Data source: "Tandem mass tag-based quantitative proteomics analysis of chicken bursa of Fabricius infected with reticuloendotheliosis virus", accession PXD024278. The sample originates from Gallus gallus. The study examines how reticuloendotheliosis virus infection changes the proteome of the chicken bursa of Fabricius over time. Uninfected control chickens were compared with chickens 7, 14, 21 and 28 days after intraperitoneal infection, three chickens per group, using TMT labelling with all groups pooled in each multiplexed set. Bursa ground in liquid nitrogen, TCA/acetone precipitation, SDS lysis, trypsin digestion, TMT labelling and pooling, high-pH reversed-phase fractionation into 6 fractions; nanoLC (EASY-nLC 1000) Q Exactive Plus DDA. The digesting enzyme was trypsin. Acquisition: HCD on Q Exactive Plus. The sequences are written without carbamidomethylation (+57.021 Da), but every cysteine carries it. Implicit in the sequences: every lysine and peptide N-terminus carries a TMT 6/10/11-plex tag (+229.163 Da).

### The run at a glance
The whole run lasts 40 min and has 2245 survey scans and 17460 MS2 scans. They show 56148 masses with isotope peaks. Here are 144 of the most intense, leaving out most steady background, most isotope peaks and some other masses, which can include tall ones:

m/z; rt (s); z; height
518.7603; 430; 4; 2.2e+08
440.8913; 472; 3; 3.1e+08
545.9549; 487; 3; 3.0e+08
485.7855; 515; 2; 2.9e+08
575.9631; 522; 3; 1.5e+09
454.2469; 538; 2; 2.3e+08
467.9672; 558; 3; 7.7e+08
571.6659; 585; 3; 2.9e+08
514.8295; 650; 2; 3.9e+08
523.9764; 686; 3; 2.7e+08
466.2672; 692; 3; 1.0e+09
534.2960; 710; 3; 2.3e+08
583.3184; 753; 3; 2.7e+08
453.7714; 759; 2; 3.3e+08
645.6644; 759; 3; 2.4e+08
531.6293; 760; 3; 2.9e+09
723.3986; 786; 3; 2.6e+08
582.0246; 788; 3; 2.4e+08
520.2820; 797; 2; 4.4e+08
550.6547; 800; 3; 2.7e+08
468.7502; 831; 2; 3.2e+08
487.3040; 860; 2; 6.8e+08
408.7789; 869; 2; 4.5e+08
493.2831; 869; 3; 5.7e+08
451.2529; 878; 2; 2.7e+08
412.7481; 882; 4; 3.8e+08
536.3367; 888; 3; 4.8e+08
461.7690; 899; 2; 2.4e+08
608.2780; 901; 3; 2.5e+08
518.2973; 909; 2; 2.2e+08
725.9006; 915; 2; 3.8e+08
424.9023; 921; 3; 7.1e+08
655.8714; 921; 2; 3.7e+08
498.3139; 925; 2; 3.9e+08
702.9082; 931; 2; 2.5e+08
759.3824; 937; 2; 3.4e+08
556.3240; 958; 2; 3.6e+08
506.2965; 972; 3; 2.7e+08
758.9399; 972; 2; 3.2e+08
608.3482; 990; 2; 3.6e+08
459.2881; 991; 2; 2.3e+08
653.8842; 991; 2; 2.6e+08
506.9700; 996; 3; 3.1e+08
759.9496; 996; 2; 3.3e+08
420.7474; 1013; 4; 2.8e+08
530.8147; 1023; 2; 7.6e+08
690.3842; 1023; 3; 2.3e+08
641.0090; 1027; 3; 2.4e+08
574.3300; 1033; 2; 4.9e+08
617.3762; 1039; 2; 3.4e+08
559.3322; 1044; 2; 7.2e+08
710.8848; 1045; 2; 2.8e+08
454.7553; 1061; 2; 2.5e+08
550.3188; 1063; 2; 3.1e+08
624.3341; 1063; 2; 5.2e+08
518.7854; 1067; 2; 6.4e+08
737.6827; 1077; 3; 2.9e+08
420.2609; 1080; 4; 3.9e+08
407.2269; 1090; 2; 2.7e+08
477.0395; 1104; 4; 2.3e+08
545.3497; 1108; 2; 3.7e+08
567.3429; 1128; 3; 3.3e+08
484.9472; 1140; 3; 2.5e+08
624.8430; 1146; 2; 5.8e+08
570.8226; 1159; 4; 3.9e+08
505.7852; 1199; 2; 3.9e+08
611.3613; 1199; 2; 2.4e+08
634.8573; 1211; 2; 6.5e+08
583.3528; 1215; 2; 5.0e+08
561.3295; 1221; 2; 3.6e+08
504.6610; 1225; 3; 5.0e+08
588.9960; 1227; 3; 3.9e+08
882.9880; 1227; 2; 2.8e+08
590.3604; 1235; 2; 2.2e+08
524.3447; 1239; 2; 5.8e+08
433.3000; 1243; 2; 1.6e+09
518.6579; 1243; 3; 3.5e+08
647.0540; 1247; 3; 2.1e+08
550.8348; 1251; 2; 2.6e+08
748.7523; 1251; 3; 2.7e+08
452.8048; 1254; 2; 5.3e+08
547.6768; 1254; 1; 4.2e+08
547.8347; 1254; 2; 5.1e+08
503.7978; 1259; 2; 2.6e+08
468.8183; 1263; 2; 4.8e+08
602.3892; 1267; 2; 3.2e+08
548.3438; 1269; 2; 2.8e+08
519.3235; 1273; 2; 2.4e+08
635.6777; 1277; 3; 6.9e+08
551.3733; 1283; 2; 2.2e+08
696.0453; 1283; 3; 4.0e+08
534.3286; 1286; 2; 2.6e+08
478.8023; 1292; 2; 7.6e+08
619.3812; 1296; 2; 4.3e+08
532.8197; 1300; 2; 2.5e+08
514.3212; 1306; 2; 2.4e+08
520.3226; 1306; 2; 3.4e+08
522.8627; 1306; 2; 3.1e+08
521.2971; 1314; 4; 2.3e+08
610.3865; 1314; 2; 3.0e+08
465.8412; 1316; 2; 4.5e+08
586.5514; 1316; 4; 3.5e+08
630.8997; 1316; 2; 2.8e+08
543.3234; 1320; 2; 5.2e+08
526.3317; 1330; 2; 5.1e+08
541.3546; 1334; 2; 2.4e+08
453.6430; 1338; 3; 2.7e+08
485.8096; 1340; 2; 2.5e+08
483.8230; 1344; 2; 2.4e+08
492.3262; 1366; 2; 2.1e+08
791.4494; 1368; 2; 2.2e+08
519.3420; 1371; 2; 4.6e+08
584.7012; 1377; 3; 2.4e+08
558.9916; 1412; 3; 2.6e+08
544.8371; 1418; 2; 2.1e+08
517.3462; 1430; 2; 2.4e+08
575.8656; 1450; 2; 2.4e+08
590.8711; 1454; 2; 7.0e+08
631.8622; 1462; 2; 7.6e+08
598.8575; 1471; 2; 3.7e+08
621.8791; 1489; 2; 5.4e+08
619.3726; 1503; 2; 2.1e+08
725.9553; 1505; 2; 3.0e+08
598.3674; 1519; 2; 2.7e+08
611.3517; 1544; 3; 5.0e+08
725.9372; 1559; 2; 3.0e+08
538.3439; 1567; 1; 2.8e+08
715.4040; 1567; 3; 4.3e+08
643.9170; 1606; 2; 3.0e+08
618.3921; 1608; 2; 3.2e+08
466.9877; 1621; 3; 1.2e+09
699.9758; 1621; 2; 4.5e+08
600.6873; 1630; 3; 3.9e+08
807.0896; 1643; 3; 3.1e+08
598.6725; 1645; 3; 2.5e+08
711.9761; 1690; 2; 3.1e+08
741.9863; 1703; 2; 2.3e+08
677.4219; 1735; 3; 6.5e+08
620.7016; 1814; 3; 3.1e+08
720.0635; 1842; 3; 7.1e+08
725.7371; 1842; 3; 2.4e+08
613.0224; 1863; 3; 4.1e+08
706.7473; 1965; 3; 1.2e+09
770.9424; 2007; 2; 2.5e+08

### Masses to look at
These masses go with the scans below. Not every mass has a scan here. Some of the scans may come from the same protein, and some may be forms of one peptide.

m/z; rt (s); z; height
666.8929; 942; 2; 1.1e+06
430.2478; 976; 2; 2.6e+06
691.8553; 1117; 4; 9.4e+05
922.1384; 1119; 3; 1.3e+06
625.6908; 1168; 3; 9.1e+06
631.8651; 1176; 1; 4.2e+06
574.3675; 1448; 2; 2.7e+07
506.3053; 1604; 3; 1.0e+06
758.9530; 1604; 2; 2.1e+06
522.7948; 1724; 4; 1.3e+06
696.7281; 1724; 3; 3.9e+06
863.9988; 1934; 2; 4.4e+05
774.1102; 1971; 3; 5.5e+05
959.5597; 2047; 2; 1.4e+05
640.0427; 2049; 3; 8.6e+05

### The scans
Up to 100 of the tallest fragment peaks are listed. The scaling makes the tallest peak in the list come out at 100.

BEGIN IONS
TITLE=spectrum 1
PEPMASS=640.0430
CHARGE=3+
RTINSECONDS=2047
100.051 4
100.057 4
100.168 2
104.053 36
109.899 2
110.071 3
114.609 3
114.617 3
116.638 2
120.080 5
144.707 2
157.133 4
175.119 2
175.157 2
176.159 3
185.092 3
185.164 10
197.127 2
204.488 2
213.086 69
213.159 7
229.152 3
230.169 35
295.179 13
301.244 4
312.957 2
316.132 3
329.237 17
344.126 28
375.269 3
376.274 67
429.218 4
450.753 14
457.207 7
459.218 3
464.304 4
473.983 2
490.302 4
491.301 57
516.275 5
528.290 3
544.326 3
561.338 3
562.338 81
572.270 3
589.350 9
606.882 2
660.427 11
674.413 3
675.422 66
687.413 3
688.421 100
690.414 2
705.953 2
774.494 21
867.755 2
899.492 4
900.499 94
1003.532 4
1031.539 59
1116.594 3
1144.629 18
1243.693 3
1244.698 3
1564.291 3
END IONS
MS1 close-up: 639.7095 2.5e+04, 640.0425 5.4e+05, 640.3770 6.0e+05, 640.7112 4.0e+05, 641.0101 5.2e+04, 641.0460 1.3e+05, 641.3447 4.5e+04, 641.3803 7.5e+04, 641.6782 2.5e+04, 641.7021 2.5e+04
What each peak is:
376.274 → y1+ +K
491.301 → y2+ +D
562.338 → y3+ +A
675.422 → y4+ +I
774.494 → y5+ +V
329.237 → b1+ +V
589.350 → b3+ +YP
688.421 → b4+ +V
900.499 → b6+ +PD
1031.539 → b7+ +M
1144.629 → b8+ +L
1243.693 → b9+ +V
544.326 → y3-H2O+
301.244 → a1+
464.304 → a2+
660.427 → a4+
185.092 → int(PD-CO)
185.164 → int(LV-CO)
197.127 → int(PV)
213.086 → int(PD)
213.159 → int(LV)
344.126 → int(PDM)
457.207 → int(PDML)
104.053 → immonium M
230.169 → intact tag
1244.698 → b9+ iso1
First choice: VYPVPDMLVIADK 0.99

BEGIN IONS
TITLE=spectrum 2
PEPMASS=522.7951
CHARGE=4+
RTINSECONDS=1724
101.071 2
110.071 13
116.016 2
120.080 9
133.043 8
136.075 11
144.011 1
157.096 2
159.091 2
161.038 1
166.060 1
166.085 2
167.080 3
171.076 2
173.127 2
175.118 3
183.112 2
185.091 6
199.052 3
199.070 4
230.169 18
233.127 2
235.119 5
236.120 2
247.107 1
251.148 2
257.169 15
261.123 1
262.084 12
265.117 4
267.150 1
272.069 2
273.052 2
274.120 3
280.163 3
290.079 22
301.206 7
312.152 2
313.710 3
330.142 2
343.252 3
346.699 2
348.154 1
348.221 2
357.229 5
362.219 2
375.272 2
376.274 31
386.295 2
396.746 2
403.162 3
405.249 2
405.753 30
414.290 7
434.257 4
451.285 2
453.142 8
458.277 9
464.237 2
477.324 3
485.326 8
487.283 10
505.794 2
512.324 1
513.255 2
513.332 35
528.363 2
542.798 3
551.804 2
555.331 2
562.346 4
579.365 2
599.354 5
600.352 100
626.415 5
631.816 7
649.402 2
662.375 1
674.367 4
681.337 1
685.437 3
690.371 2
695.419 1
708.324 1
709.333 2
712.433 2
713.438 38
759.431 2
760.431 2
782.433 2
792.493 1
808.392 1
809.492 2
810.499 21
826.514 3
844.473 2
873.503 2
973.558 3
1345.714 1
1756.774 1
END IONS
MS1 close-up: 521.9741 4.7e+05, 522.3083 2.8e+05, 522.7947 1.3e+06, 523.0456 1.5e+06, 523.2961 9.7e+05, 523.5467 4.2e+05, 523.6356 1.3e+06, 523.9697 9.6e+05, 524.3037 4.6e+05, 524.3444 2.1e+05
What each peak is:
376.274 → y1+ +K
513.332 → y2+ +H
257.169 → y2++
626.415 → y3+ +I
313.710 → y3++
357.229 → y4++ +S
810.499 → y5+ +P
405.753 → y5++
973.558 → y6+ +Y
487.283 → y6++
551.804 → y7++ +E
631.816 → y8++ +C
301.206 → b1+ +A
414.290 → b2+ +L
485.326 → b3+ +A
600.352 → b4+ +D
713.438 → b5+ +I
826.514 → b6+ +I
348.221 → y4-H2O++
792.493 → y5-H2O+
396.746 → y5-H2O++
542.798 → y7-H2O++
695.419 → b5-H2O+
386.295 → a2+
685.437 → a5+
157.096 → int(PS-CO)
167.080 → int(PS-H2O)
185.091 → int(PS)
233.127 → int(YP-CO)
251.148 → int(IH)
261.123 → int(YP)
262.084 → int(CE-CO)
272.069 → int(CE-H2O)
274.120 → int(IC)
290.079 → int(CE)
330.142 → int(YPS-H2O)
348.154 → int(YPS)
403.162 → int(ICE)
453.142 → int(CEY)
110.071 → immonium H
133.043 → immonium C(cam)
136.075 → immonium Y
230.169 → intact tag
First choice: ALADIICEYPSIHK 0.99

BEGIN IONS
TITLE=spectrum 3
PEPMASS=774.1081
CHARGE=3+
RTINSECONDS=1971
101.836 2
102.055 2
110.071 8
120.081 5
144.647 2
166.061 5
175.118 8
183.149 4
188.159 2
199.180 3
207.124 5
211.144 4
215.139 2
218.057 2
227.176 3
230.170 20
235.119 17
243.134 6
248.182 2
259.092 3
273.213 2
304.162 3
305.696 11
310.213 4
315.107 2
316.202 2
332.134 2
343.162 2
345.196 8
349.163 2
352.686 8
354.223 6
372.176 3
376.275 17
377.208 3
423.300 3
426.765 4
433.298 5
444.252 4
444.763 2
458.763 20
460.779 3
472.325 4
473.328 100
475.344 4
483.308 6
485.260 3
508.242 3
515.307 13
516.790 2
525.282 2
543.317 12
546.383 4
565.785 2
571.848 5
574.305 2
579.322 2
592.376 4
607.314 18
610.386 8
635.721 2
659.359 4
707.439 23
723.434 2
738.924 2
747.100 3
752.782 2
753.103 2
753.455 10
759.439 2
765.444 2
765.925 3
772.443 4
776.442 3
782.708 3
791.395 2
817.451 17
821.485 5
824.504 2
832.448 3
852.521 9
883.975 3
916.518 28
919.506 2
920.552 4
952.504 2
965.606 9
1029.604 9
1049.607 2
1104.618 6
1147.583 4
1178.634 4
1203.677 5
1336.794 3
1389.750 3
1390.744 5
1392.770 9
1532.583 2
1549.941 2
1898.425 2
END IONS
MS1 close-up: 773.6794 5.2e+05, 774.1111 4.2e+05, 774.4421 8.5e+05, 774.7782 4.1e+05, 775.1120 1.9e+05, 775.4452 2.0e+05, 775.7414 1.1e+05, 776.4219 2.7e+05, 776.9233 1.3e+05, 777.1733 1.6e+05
What each peak is:
376.275 → y1+ +K
473.328 → y2+ +P
610.386 → y3+ +H
305.696 → y3++
707.439 → y4+ +P
354.223 → y4++
821.485 → y5+ +N
920.552 → y6+ +V
460.779 → y6++
1178.634 → y8+ +EE
377.208 → b1+ +M(+15.99)
508.242 → b2+ +M
607.314 → b3+ +V
817.451 → b5+ +PI
916.518 → b6+ +V
1029.604 → b7+ +L
592.376 → y3-H2O+
516.790 → y7-NH3++
543.317 → b3-CH4SO+
753.455 → b5-CH4SO+
852.521 → b6-CH4SO+
965.606 → b7-CH4SO+
579.322 → a3+
752.782 → precursor-CH4SO+++
183.149 → int(PI-CO)
199.180 → int(LL-CO)
207.124 → int(PH-CO)
211.144 → int(PI)
215.139 → int(LE-CO)
227.176 → int(LL)
235.119 → int(PH)
243.134 → int(LE)
259.092 → int(EE)
310.213 → int(VPI)
343.162 → int(EVN)
349.163 → int(NPH)
372.176 → int(LEE)
423.300 → int(PIVL)
485.260 → int(LLEE)
102.055 → immonium E
110.071 → immonium H
230.170 → intact tag
First choice: M(+15.99)MVPIVLLEEVNPHPK 0.95

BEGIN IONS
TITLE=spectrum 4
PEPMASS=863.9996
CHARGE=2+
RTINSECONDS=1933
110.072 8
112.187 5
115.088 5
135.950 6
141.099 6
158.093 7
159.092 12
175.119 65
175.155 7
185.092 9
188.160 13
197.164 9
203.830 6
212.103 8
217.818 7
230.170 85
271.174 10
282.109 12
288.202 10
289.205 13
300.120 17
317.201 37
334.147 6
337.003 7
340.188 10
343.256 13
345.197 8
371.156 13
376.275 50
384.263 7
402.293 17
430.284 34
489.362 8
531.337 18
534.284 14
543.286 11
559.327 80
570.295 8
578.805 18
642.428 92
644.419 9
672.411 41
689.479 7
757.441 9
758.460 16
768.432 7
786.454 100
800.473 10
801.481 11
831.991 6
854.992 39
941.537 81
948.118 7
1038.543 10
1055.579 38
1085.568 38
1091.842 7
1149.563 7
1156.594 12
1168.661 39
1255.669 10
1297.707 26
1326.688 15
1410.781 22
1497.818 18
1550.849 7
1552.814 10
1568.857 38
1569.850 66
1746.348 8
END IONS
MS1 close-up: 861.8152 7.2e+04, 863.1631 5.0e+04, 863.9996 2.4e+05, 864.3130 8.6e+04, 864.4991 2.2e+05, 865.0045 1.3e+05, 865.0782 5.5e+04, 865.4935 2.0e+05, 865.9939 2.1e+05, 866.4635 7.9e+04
What each peak is:
175.119 → y1+ +R
288.202 → y2+ +L
642.428 → y6+
941.537 → y9+ +PSN(+0.98)
1055.579 → y10+ +N
1168.661 → y11+ +L
1297.707 → y12+ +E
1410.781 → y13+ +L
317.201 → b1+ +S
430.284 → b2+ +L
559.327 → b3+ +E
672.411 → b4+ +L
786.454 → b5+ +N
1085.568 → b8+ +PSN(+0.98)
1156.594 → b9+ +A
1255.669 → b10+ +V
158.093 → y1-NH3+
271.174 → y2-NH3+
384.263 → y3-NH3+
289.205 → a1+
402.293 → a2+
531.337 → a3+
644.419 → a4+
758.460 → a5+
854.992 → precursor-H2O++
185.092 → int(PS)
212.103 → int(NP)
282.109 → int(PSN(+0.98)-H2O)
300.120 → int(PSN(+0.98))
371.156 → int(PSN(+0.98)A)
230.170 → intact tag
First choice: SLELNPSN(+0.98)AVALLR 0.99

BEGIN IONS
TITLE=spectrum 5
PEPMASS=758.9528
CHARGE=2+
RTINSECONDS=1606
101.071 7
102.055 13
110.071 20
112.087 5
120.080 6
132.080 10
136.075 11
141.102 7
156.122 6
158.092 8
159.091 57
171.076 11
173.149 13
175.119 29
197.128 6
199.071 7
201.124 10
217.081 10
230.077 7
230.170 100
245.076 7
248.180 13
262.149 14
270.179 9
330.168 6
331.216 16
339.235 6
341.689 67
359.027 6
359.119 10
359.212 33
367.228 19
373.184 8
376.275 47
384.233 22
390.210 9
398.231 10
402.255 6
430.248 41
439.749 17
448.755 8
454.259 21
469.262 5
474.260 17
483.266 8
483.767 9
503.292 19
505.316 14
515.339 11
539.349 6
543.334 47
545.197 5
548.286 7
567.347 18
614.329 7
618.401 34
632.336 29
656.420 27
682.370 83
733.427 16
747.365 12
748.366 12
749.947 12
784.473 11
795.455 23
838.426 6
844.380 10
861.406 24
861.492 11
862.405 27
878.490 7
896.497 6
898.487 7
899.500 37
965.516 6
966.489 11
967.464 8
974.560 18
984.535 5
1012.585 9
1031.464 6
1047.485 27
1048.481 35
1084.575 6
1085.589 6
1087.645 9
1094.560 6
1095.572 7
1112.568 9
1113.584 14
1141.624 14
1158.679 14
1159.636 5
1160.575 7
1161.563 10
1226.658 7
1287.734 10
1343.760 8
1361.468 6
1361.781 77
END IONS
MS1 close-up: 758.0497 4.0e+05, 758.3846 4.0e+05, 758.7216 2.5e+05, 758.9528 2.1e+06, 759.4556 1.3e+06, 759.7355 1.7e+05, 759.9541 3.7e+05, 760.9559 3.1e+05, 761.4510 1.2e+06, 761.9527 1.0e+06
What each peak is:
376.275 → y1+ +K
505.316 → y2+ +E
618.401 → y3+ +L
733.427 → y4+ +D
861.492 → y5+ +Q
974.560 → y6+ +I
1087.645 → y7+ +L
1158.679 → y8+ +A
359.212 → b1+ +E
430.248 → b2+ +A
543.334 → b3+ +L
656.420 → b4+ +I
784.473 → b5+ +Q
899.500 → b6+ +D
1012.585 → b7+ +L
1141.624 → b8+ +E
331.216 → a1+
402.255 → a2+
515.339 → a3+
749.947 → precursor-H2O++
101.071 → immonium Q
102.055 → immonium E
230.170 → intact tag
First choice: EALIQDLEK 0.99
Apparently also in the isolation window: HSIDITSELWNDELQSR (3+), giving y1+ 175.119, y2+ 262.149, y3+ 390.210, b2+ 454.259, y4+ 503.292, b3+ 567.347, y5+ 632.336, b4+ 682.370, y6+ 747.365, b5+ 795.455, y7+ 861.406, b6+ 896.497, y8+ 1047.485, b8+ 1112.568

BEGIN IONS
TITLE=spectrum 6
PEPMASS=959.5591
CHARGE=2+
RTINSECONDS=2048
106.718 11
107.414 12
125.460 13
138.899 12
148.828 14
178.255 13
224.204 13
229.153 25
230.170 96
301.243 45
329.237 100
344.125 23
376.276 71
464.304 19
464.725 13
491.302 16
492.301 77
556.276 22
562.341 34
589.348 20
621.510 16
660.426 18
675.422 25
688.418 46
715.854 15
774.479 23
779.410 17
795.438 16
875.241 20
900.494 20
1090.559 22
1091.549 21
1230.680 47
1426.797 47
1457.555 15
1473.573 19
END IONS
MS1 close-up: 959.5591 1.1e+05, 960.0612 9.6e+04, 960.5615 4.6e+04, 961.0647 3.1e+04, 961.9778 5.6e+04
Same neutral mass as scan 1, in a different charge state and at about the same time. Recurring here: scan 1's b3+, b4+, b6+, y1+, y2+, y3+, y4+ and y5+.
What each peak is:
376.276 → y1+ +K
491.302 → y2+ +D
562.341 → y3+ +A
675.422 → y4+ +I
774.479 → y5+ +V
1230.680 → y9+
1426.797 → y11+ +PV
795.438 → y12++ +Y
329.237 → b1+ +V
492.301 → b2+ +Y
589.348 → b3+ +P
688.418 → b4+ +V
900.494 → b6+ +PD
301.243 → a1+
464.304 → a2+
660.426 → a4+
344.125 → int(PDM)
556.276 → int(PDMLV)
230.170 → intact tag
First choice: VYPVPDMLVIADK 0.99

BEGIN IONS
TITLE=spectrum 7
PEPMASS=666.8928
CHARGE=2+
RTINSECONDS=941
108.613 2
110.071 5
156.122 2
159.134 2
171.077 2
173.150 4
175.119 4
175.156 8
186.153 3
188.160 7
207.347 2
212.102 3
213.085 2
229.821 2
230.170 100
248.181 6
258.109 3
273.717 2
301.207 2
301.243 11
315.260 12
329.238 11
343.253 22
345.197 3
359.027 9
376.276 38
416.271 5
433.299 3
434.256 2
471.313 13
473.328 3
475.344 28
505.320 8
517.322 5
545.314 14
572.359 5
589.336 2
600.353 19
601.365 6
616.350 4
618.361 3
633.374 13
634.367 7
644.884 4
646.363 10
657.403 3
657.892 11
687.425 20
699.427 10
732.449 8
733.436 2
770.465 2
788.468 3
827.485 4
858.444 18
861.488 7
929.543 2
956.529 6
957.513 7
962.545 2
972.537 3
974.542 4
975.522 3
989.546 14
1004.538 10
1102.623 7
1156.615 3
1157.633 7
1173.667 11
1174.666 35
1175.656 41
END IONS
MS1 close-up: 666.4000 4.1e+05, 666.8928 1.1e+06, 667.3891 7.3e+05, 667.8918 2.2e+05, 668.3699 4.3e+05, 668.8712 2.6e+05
What each peak is:
376.276 → y1+ +K
475.344 → y2+ +V
687.425 → y4+ +PD
788.468 → y5+ +T
1004.538 → y7+ +SE
329.238 → b1+ +V
416.271 → b2+ +S
545.314 → b3+ +E
646.363 → b4+ +T
858.444 → b6+ +PD
957.513 → b7+ +V
572.359 → y3-H2O+
770.465 → y5-H2O+
301.243 → a1+
517.322 → a3+
657.892 → precursor-H2O++
230.170 → intact tag
First choice: VSETPDVK 0.75

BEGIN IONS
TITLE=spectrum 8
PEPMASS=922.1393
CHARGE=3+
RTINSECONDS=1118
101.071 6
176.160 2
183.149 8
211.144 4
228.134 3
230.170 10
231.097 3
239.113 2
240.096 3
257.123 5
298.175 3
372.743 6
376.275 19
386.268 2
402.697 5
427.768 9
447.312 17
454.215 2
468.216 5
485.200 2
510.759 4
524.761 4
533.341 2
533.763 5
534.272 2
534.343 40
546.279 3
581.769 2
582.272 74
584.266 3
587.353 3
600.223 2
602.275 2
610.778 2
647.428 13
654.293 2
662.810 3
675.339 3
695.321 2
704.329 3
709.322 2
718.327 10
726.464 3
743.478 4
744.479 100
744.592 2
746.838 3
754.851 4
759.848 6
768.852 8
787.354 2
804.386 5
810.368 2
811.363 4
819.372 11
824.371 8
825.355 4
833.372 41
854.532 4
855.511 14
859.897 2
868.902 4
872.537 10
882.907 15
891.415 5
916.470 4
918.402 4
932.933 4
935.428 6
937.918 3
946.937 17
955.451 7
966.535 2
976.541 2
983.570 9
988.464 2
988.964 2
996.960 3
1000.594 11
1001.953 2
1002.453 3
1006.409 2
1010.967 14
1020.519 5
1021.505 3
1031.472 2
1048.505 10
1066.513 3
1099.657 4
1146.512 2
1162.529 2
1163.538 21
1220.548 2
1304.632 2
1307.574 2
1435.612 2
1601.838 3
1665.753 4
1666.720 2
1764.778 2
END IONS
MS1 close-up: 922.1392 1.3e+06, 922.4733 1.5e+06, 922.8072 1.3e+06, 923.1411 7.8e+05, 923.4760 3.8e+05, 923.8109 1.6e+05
What each peak is:
376.275 → y1+ +K
447.312 → y2+ +A
534.343 → y3+ +S
647.428 → y4+ +L
744.479 → y5+ +P
372.743 → y5++
872.537 → y6+ +Q
1000.594 → y7+ +Q
1099.657 → y8+ +V
386.268 → b1+ +R
675.339 → b3+ +CE
804.386 → b4+ +E
402.697 → b4++
935.428 → b5+ +M
468.216 → b5++
1048.505 → b6+ +L
524.761 → b6++
1163.538 → b7+ +N(+0.98)
582.272 → b7++
1220.548 → b8+ +G
610.778 → b8++
1307.574 → b9+ +S
654.293 → b9++
718.327 → b10++ +Q
768.852 → b11++ +T
1665.753 → b12+ +E
833.372 → b12++
1764.778 → b13+ +V
882.907 → b13++
946.937 → b14++ +Q
1010.967 → b15++ +Q
726.464 → y5-H2O+
854.532 → y6-H2O+
855.511 → y6-NH3+
427.768 → y6-H2O++
983.570 → y7-NH3+
787.354 → b4-NH3+
918.402 → b5-NH3+
1031.472 → b6-NH3+
1146.512 → b7-NH3+
602.275 → b8-NH3++
709.322 → b10-H2O++
759.848 → b11-H2O++
824.371 → b12-H2O++
937.918 → b14-H2O++
1001.953 → b15-H2O++
1002.453 → b15-NH3++
1020.519 → a6+
916.470 → precursor-NH3+++
183.149 → int(PL-CO)
211.144 → int(PL)
228.134 → int(VQ)
231.097 → int(TE)
257.123 → int(QQ)
298.175 → int(PLS)
101.071 → immonium Q
230.170 → intact tag
First choice: RCEEMLN(+0.98)GSQTEVQQPLSAK 0.99

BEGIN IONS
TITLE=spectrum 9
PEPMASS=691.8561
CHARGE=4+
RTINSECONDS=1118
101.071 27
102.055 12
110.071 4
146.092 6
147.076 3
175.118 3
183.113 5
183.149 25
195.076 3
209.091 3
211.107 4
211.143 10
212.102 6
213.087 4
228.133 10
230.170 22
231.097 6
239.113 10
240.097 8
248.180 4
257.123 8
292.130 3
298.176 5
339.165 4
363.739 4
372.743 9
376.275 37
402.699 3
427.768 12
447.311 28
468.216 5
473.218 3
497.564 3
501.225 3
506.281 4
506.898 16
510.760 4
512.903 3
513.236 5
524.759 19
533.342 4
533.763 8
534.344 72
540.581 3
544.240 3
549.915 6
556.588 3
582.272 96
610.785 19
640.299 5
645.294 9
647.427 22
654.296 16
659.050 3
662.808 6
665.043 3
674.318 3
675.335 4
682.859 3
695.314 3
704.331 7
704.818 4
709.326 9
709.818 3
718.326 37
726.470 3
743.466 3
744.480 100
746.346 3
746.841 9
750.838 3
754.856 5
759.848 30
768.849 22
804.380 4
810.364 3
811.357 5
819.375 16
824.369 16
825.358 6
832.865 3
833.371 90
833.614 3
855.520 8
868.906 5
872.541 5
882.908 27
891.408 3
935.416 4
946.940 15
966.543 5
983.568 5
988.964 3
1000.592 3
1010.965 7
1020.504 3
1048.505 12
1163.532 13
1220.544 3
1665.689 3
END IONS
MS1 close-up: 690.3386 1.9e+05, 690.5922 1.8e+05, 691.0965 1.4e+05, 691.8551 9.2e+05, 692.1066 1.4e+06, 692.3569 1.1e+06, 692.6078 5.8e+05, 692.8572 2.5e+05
Same neutral mass as scan 8, at another charge and at about the same time. The peaks in common include that scan's y1+, y2+, y3+, y4+, y5+, y5++, y6+ and y7+.
What each peak is:
376.275 → y1+ +K
447.311 → y2+ +A
534.344 → y3+ +S
647.427 → y4+ +L
744.480 → y5+ +P
372.743 → y5++
872.541 → y6+ +Q
1000.592 → y7+ +Q
675.335 → b3+ +RCE
804.380 → b4+ +E
402.699 → b4++
935.416 → b5+ +M
468.216 → b5++
1048.505 → b6+ +L
524.759 → b6++
1163.532 → b7+ +N(+0.98)
582.272 → b7++
1220.544 → b8+ +G
610.785 → b8++
654.296 → b9++ +S
718.326 → b10++ +Q
768.849 → b11++ +T
833.371 → b12++ +E
882.908 → b13++ +V
946.940 → b14++ +Q
1010.965 → b15++ +Q
726.470 → y5-H2O+
363.739 → y5-H2O++
855.520 → y6-NH3+
427.768 → y6-H2O++
983.568 → y7-NH3+
645.294 → b9-H2O++
709.326 → b10-H2O++
709.818 → b10-NH3++
759.848 → b11-H2O++
824.369 → b12-H2O++
183.149 → int(PL-CO)
211.143 → int(PL)
213.087 → int(TE-H2O)
228.133 → int(VQ)
231.097 → int(TE)
257.123 → int(QQ)
298.176 → int(PLS)
101.071 → immonium Q
102.055 → immonium E
230.170 → intact tag
First choice: RCEEMLN(+0.98)GSQTEVQQPLSAK 0.99

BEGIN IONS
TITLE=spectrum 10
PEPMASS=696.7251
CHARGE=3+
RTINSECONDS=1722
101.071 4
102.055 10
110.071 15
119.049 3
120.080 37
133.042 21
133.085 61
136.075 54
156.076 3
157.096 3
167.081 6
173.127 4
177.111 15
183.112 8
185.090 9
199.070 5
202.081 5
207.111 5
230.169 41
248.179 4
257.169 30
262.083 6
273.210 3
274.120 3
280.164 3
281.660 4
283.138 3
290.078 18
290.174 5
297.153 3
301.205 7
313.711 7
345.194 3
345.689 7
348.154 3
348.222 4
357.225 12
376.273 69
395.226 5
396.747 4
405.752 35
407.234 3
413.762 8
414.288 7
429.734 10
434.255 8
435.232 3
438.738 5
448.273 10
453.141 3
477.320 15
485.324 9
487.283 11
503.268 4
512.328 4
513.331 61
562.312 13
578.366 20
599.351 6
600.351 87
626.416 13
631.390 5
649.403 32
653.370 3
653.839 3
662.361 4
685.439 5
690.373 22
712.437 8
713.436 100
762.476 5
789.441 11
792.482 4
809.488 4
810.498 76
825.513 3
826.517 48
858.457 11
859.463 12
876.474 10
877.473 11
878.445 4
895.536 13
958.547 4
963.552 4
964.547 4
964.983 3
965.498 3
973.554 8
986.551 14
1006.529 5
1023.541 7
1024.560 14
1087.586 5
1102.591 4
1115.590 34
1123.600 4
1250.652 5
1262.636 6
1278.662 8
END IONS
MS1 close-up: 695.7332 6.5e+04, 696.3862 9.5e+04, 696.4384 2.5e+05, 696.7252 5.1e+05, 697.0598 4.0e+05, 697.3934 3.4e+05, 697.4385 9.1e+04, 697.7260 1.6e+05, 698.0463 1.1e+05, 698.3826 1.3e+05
The same neutral mass as scan 2, in a different charge state and at about the same time. The peaks in common include that scan's y2++, y3+, y3++, y4++, y5+, y5++, y6+ and y6++.
What each peak is:
376.273 → y1+ +K
513.331 → y2+ +H
257.169 → y2++
626.416 → y3+ +I
313.711 → y3++
357.225 → y4++ +S
810.498 → y5+ +P
405.752 → y5++
973.554 → y6+ +Y
487.283 → y6++
1262.636 → y8+ +CE
301.205 → b1+ +A
414.288 → b2+ +L
485.324 → b3+ +A
600.351 → b4+ +D
713.436 → b5+ +I
826.517 → b6+ +I
986.551 → b7+ +C
1115.590 → b8+ +E
1278.662 → b9+ +Y
348.222 → y4-H2O++
792.482 → y5-H2O+
396.747 → y5-H2O++
273.210 → a1+
685.439 → a5+
958.547 → a7+
1250.652 → a9+
157.096 → int(PS-CO)
167.081 → int(PS-H2O)
185.090 → int(PS)
262.083 → int(CE-CO)
274.120 → int(IC)
290.078 → int(CE)
348.154 → int(YPS)
435.232 → int(PSIH)
453.141 → int(CEY)
102.055 → immonium E
110.071 → immonium H
133.042 → immonium C(cam)
136.075 → immonium Y
230.169 → intact tag
First choice: ALADIICEYPSIHK 0.99
Apparently also in the isolation window: GFQQVSFVNSIATTK (3+), giving b2+ 434.255, y2+ 477.320, b3+ 562.312, y3+ 578.366, y4+ 649.403, b4+ 690.373, b5+ 789.441, b6+ 876.474, b7+ 1023.541

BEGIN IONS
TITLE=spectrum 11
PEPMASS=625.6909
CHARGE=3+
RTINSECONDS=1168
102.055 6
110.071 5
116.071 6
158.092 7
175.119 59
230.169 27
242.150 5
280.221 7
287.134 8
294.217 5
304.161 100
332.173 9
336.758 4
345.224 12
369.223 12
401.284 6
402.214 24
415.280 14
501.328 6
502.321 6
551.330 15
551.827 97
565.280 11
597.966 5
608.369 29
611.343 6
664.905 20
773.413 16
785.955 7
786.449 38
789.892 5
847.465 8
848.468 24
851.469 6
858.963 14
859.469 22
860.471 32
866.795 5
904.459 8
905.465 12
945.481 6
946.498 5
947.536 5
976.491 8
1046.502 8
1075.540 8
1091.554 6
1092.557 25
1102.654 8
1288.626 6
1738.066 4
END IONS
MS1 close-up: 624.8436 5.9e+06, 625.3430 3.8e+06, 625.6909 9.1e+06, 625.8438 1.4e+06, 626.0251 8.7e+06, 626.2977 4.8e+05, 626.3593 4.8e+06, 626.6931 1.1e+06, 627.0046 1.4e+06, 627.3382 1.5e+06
What each peak is:
175.119 → y1+ +R
304.161 → y2+ +E
773.413 → y6+
1046.502 → y9+ +TGD
1288.626 → y11+ +LE
294.217 → b1++ +K
415.280 → b3++ +LE
1102.654 → b6+ +TGD
551.827 → b6++
608.369 → b7++ +I
664.905 → b8++ +L
786.449 → b10++ +QD
158.092 → y1-NH3+
287.134 → y2-NH3+
242.150 → int(LQ)
102.055 → immonium E
230.169 → intact tag
First choice: KLETGDILQDER 0.99
Apparently also in the isolation window: GDYPLEAVR (2+), giving y3+ 345.224, b3+ 565.280, y7+ 847.465, b6+ 904.459

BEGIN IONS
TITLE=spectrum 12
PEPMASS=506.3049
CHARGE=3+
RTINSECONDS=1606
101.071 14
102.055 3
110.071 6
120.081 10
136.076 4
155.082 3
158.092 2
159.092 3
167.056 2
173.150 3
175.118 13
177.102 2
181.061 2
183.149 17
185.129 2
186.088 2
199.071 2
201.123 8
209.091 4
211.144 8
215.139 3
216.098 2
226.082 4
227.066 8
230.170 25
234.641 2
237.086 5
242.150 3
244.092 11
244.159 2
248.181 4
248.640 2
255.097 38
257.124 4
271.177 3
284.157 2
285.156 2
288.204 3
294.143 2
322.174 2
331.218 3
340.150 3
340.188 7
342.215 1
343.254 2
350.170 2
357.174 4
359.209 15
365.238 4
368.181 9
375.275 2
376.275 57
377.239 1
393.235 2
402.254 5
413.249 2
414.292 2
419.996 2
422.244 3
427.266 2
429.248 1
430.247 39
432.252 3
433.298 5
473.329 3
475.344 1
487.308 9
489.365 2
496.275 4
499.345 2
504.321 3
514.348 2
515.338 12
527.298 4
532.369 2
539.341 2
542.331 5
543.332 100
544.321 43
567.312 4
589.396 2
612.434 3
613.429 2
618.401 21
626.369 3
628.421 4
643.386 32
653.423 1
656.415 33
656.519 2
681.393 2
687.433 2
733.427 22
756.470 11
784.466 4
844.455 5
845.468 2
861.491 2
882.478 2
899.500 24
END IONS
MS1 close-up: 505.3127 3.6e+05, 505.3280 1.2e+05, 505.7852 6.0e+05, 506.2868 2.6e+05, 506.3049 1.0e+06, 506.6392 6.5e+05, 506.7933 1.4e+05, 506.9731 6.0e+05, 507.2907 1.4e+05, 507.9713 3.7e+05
Same neutral mass as scan 5, at another charge and at about the same time. Recurring here: scan 5's b3+, b4+, b5+, b6+, y1+, y3+, y4+ and y5+.
What each peak is:
376.275 → y1+ +K
618.401 → y3+ +LE
733.427 → y4+ +D
861.491 → y5+ +Q
544.321 → y7++ +LI
359.209 → b1+ +E
430.247 → b2+ +A
543.332 → b3+ +L
656.415 → b4+ +I
784.466 → b5+ +Q
899.500 → b6+ +D
487.308 → y2-H2O+
244.159 → y2-H2O++
844.455 → y5-NH3+
422.244 → y5-H2O++
882.478 → b6-NH3+
331.218 → a1+
402.254 → a2+
515.338 → a3+
628.421 → a4+
185.129 → int(AL)
216.098 → int(QD-CO)
242.150 → int(IQ)
244.092 → int(QD)
357.174 → int(IQD)
101.071 → immonium Q
102.055 → immonium E
230.170 → intact tag
First choice: EALIQDLEK 0.99

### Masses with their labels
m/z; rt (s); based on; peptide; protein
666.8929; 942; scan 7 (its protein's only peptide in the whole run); VSETPDVK (uncertain); RNF169, if the peptide is right (rests on one peptide)
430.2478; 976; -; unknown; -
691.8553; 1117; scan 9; RCEEMLN(+0.98)GSQTEVQQPLSAK; SUGT1
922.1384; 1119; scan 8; RCEEMLN(+0.98)GSQTEVQQPLSAK; SUGT1
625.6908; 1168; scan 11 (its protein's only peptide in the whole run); KLETGDILQDER; TBRG4 (rests on one peptide)
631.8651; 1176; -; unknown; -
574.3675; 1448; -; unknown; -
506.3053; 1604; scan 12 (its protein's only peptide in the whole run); EALIQDLEK; MYOT (rests on one peptide)
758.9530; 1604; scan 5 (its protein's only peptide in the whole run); EALIQDLEK; MYOT (rests on one peptide)
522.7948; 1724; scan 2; ALADIICEYPSIHK; POLE2
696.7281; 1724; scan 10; ALADIICEYPSIHK; POLE2
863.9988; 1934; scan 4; SLELNPSN(+0.98)AVALLR; SUGT1
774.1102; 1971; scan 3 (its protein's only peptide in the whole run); M(+15.99)MVPIVLLEEVNPHPK; WIZ (rests on one peptide)
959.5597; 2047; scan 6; VYPVPDMLVIADK; POLE2
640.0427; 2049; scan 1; VYPVPDMLVIADK; POLE2

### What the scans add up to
- Scans 1, 2, 6 and 10: 2 peptides of DNA polymerase epsilon subunit 2 (POLE2, Q5ZKQ6). These scans cover residues 344-357 and 471-483 of its 527 residues.
- Scans 4, 8 and 9: 2 peptides of SGT1 homolog, MIS12 kinetochore complex assembly cochaperone (SUGT1, A0A8V0X843). These scans cover residues 64-77 and 114-133 of its 332 residues.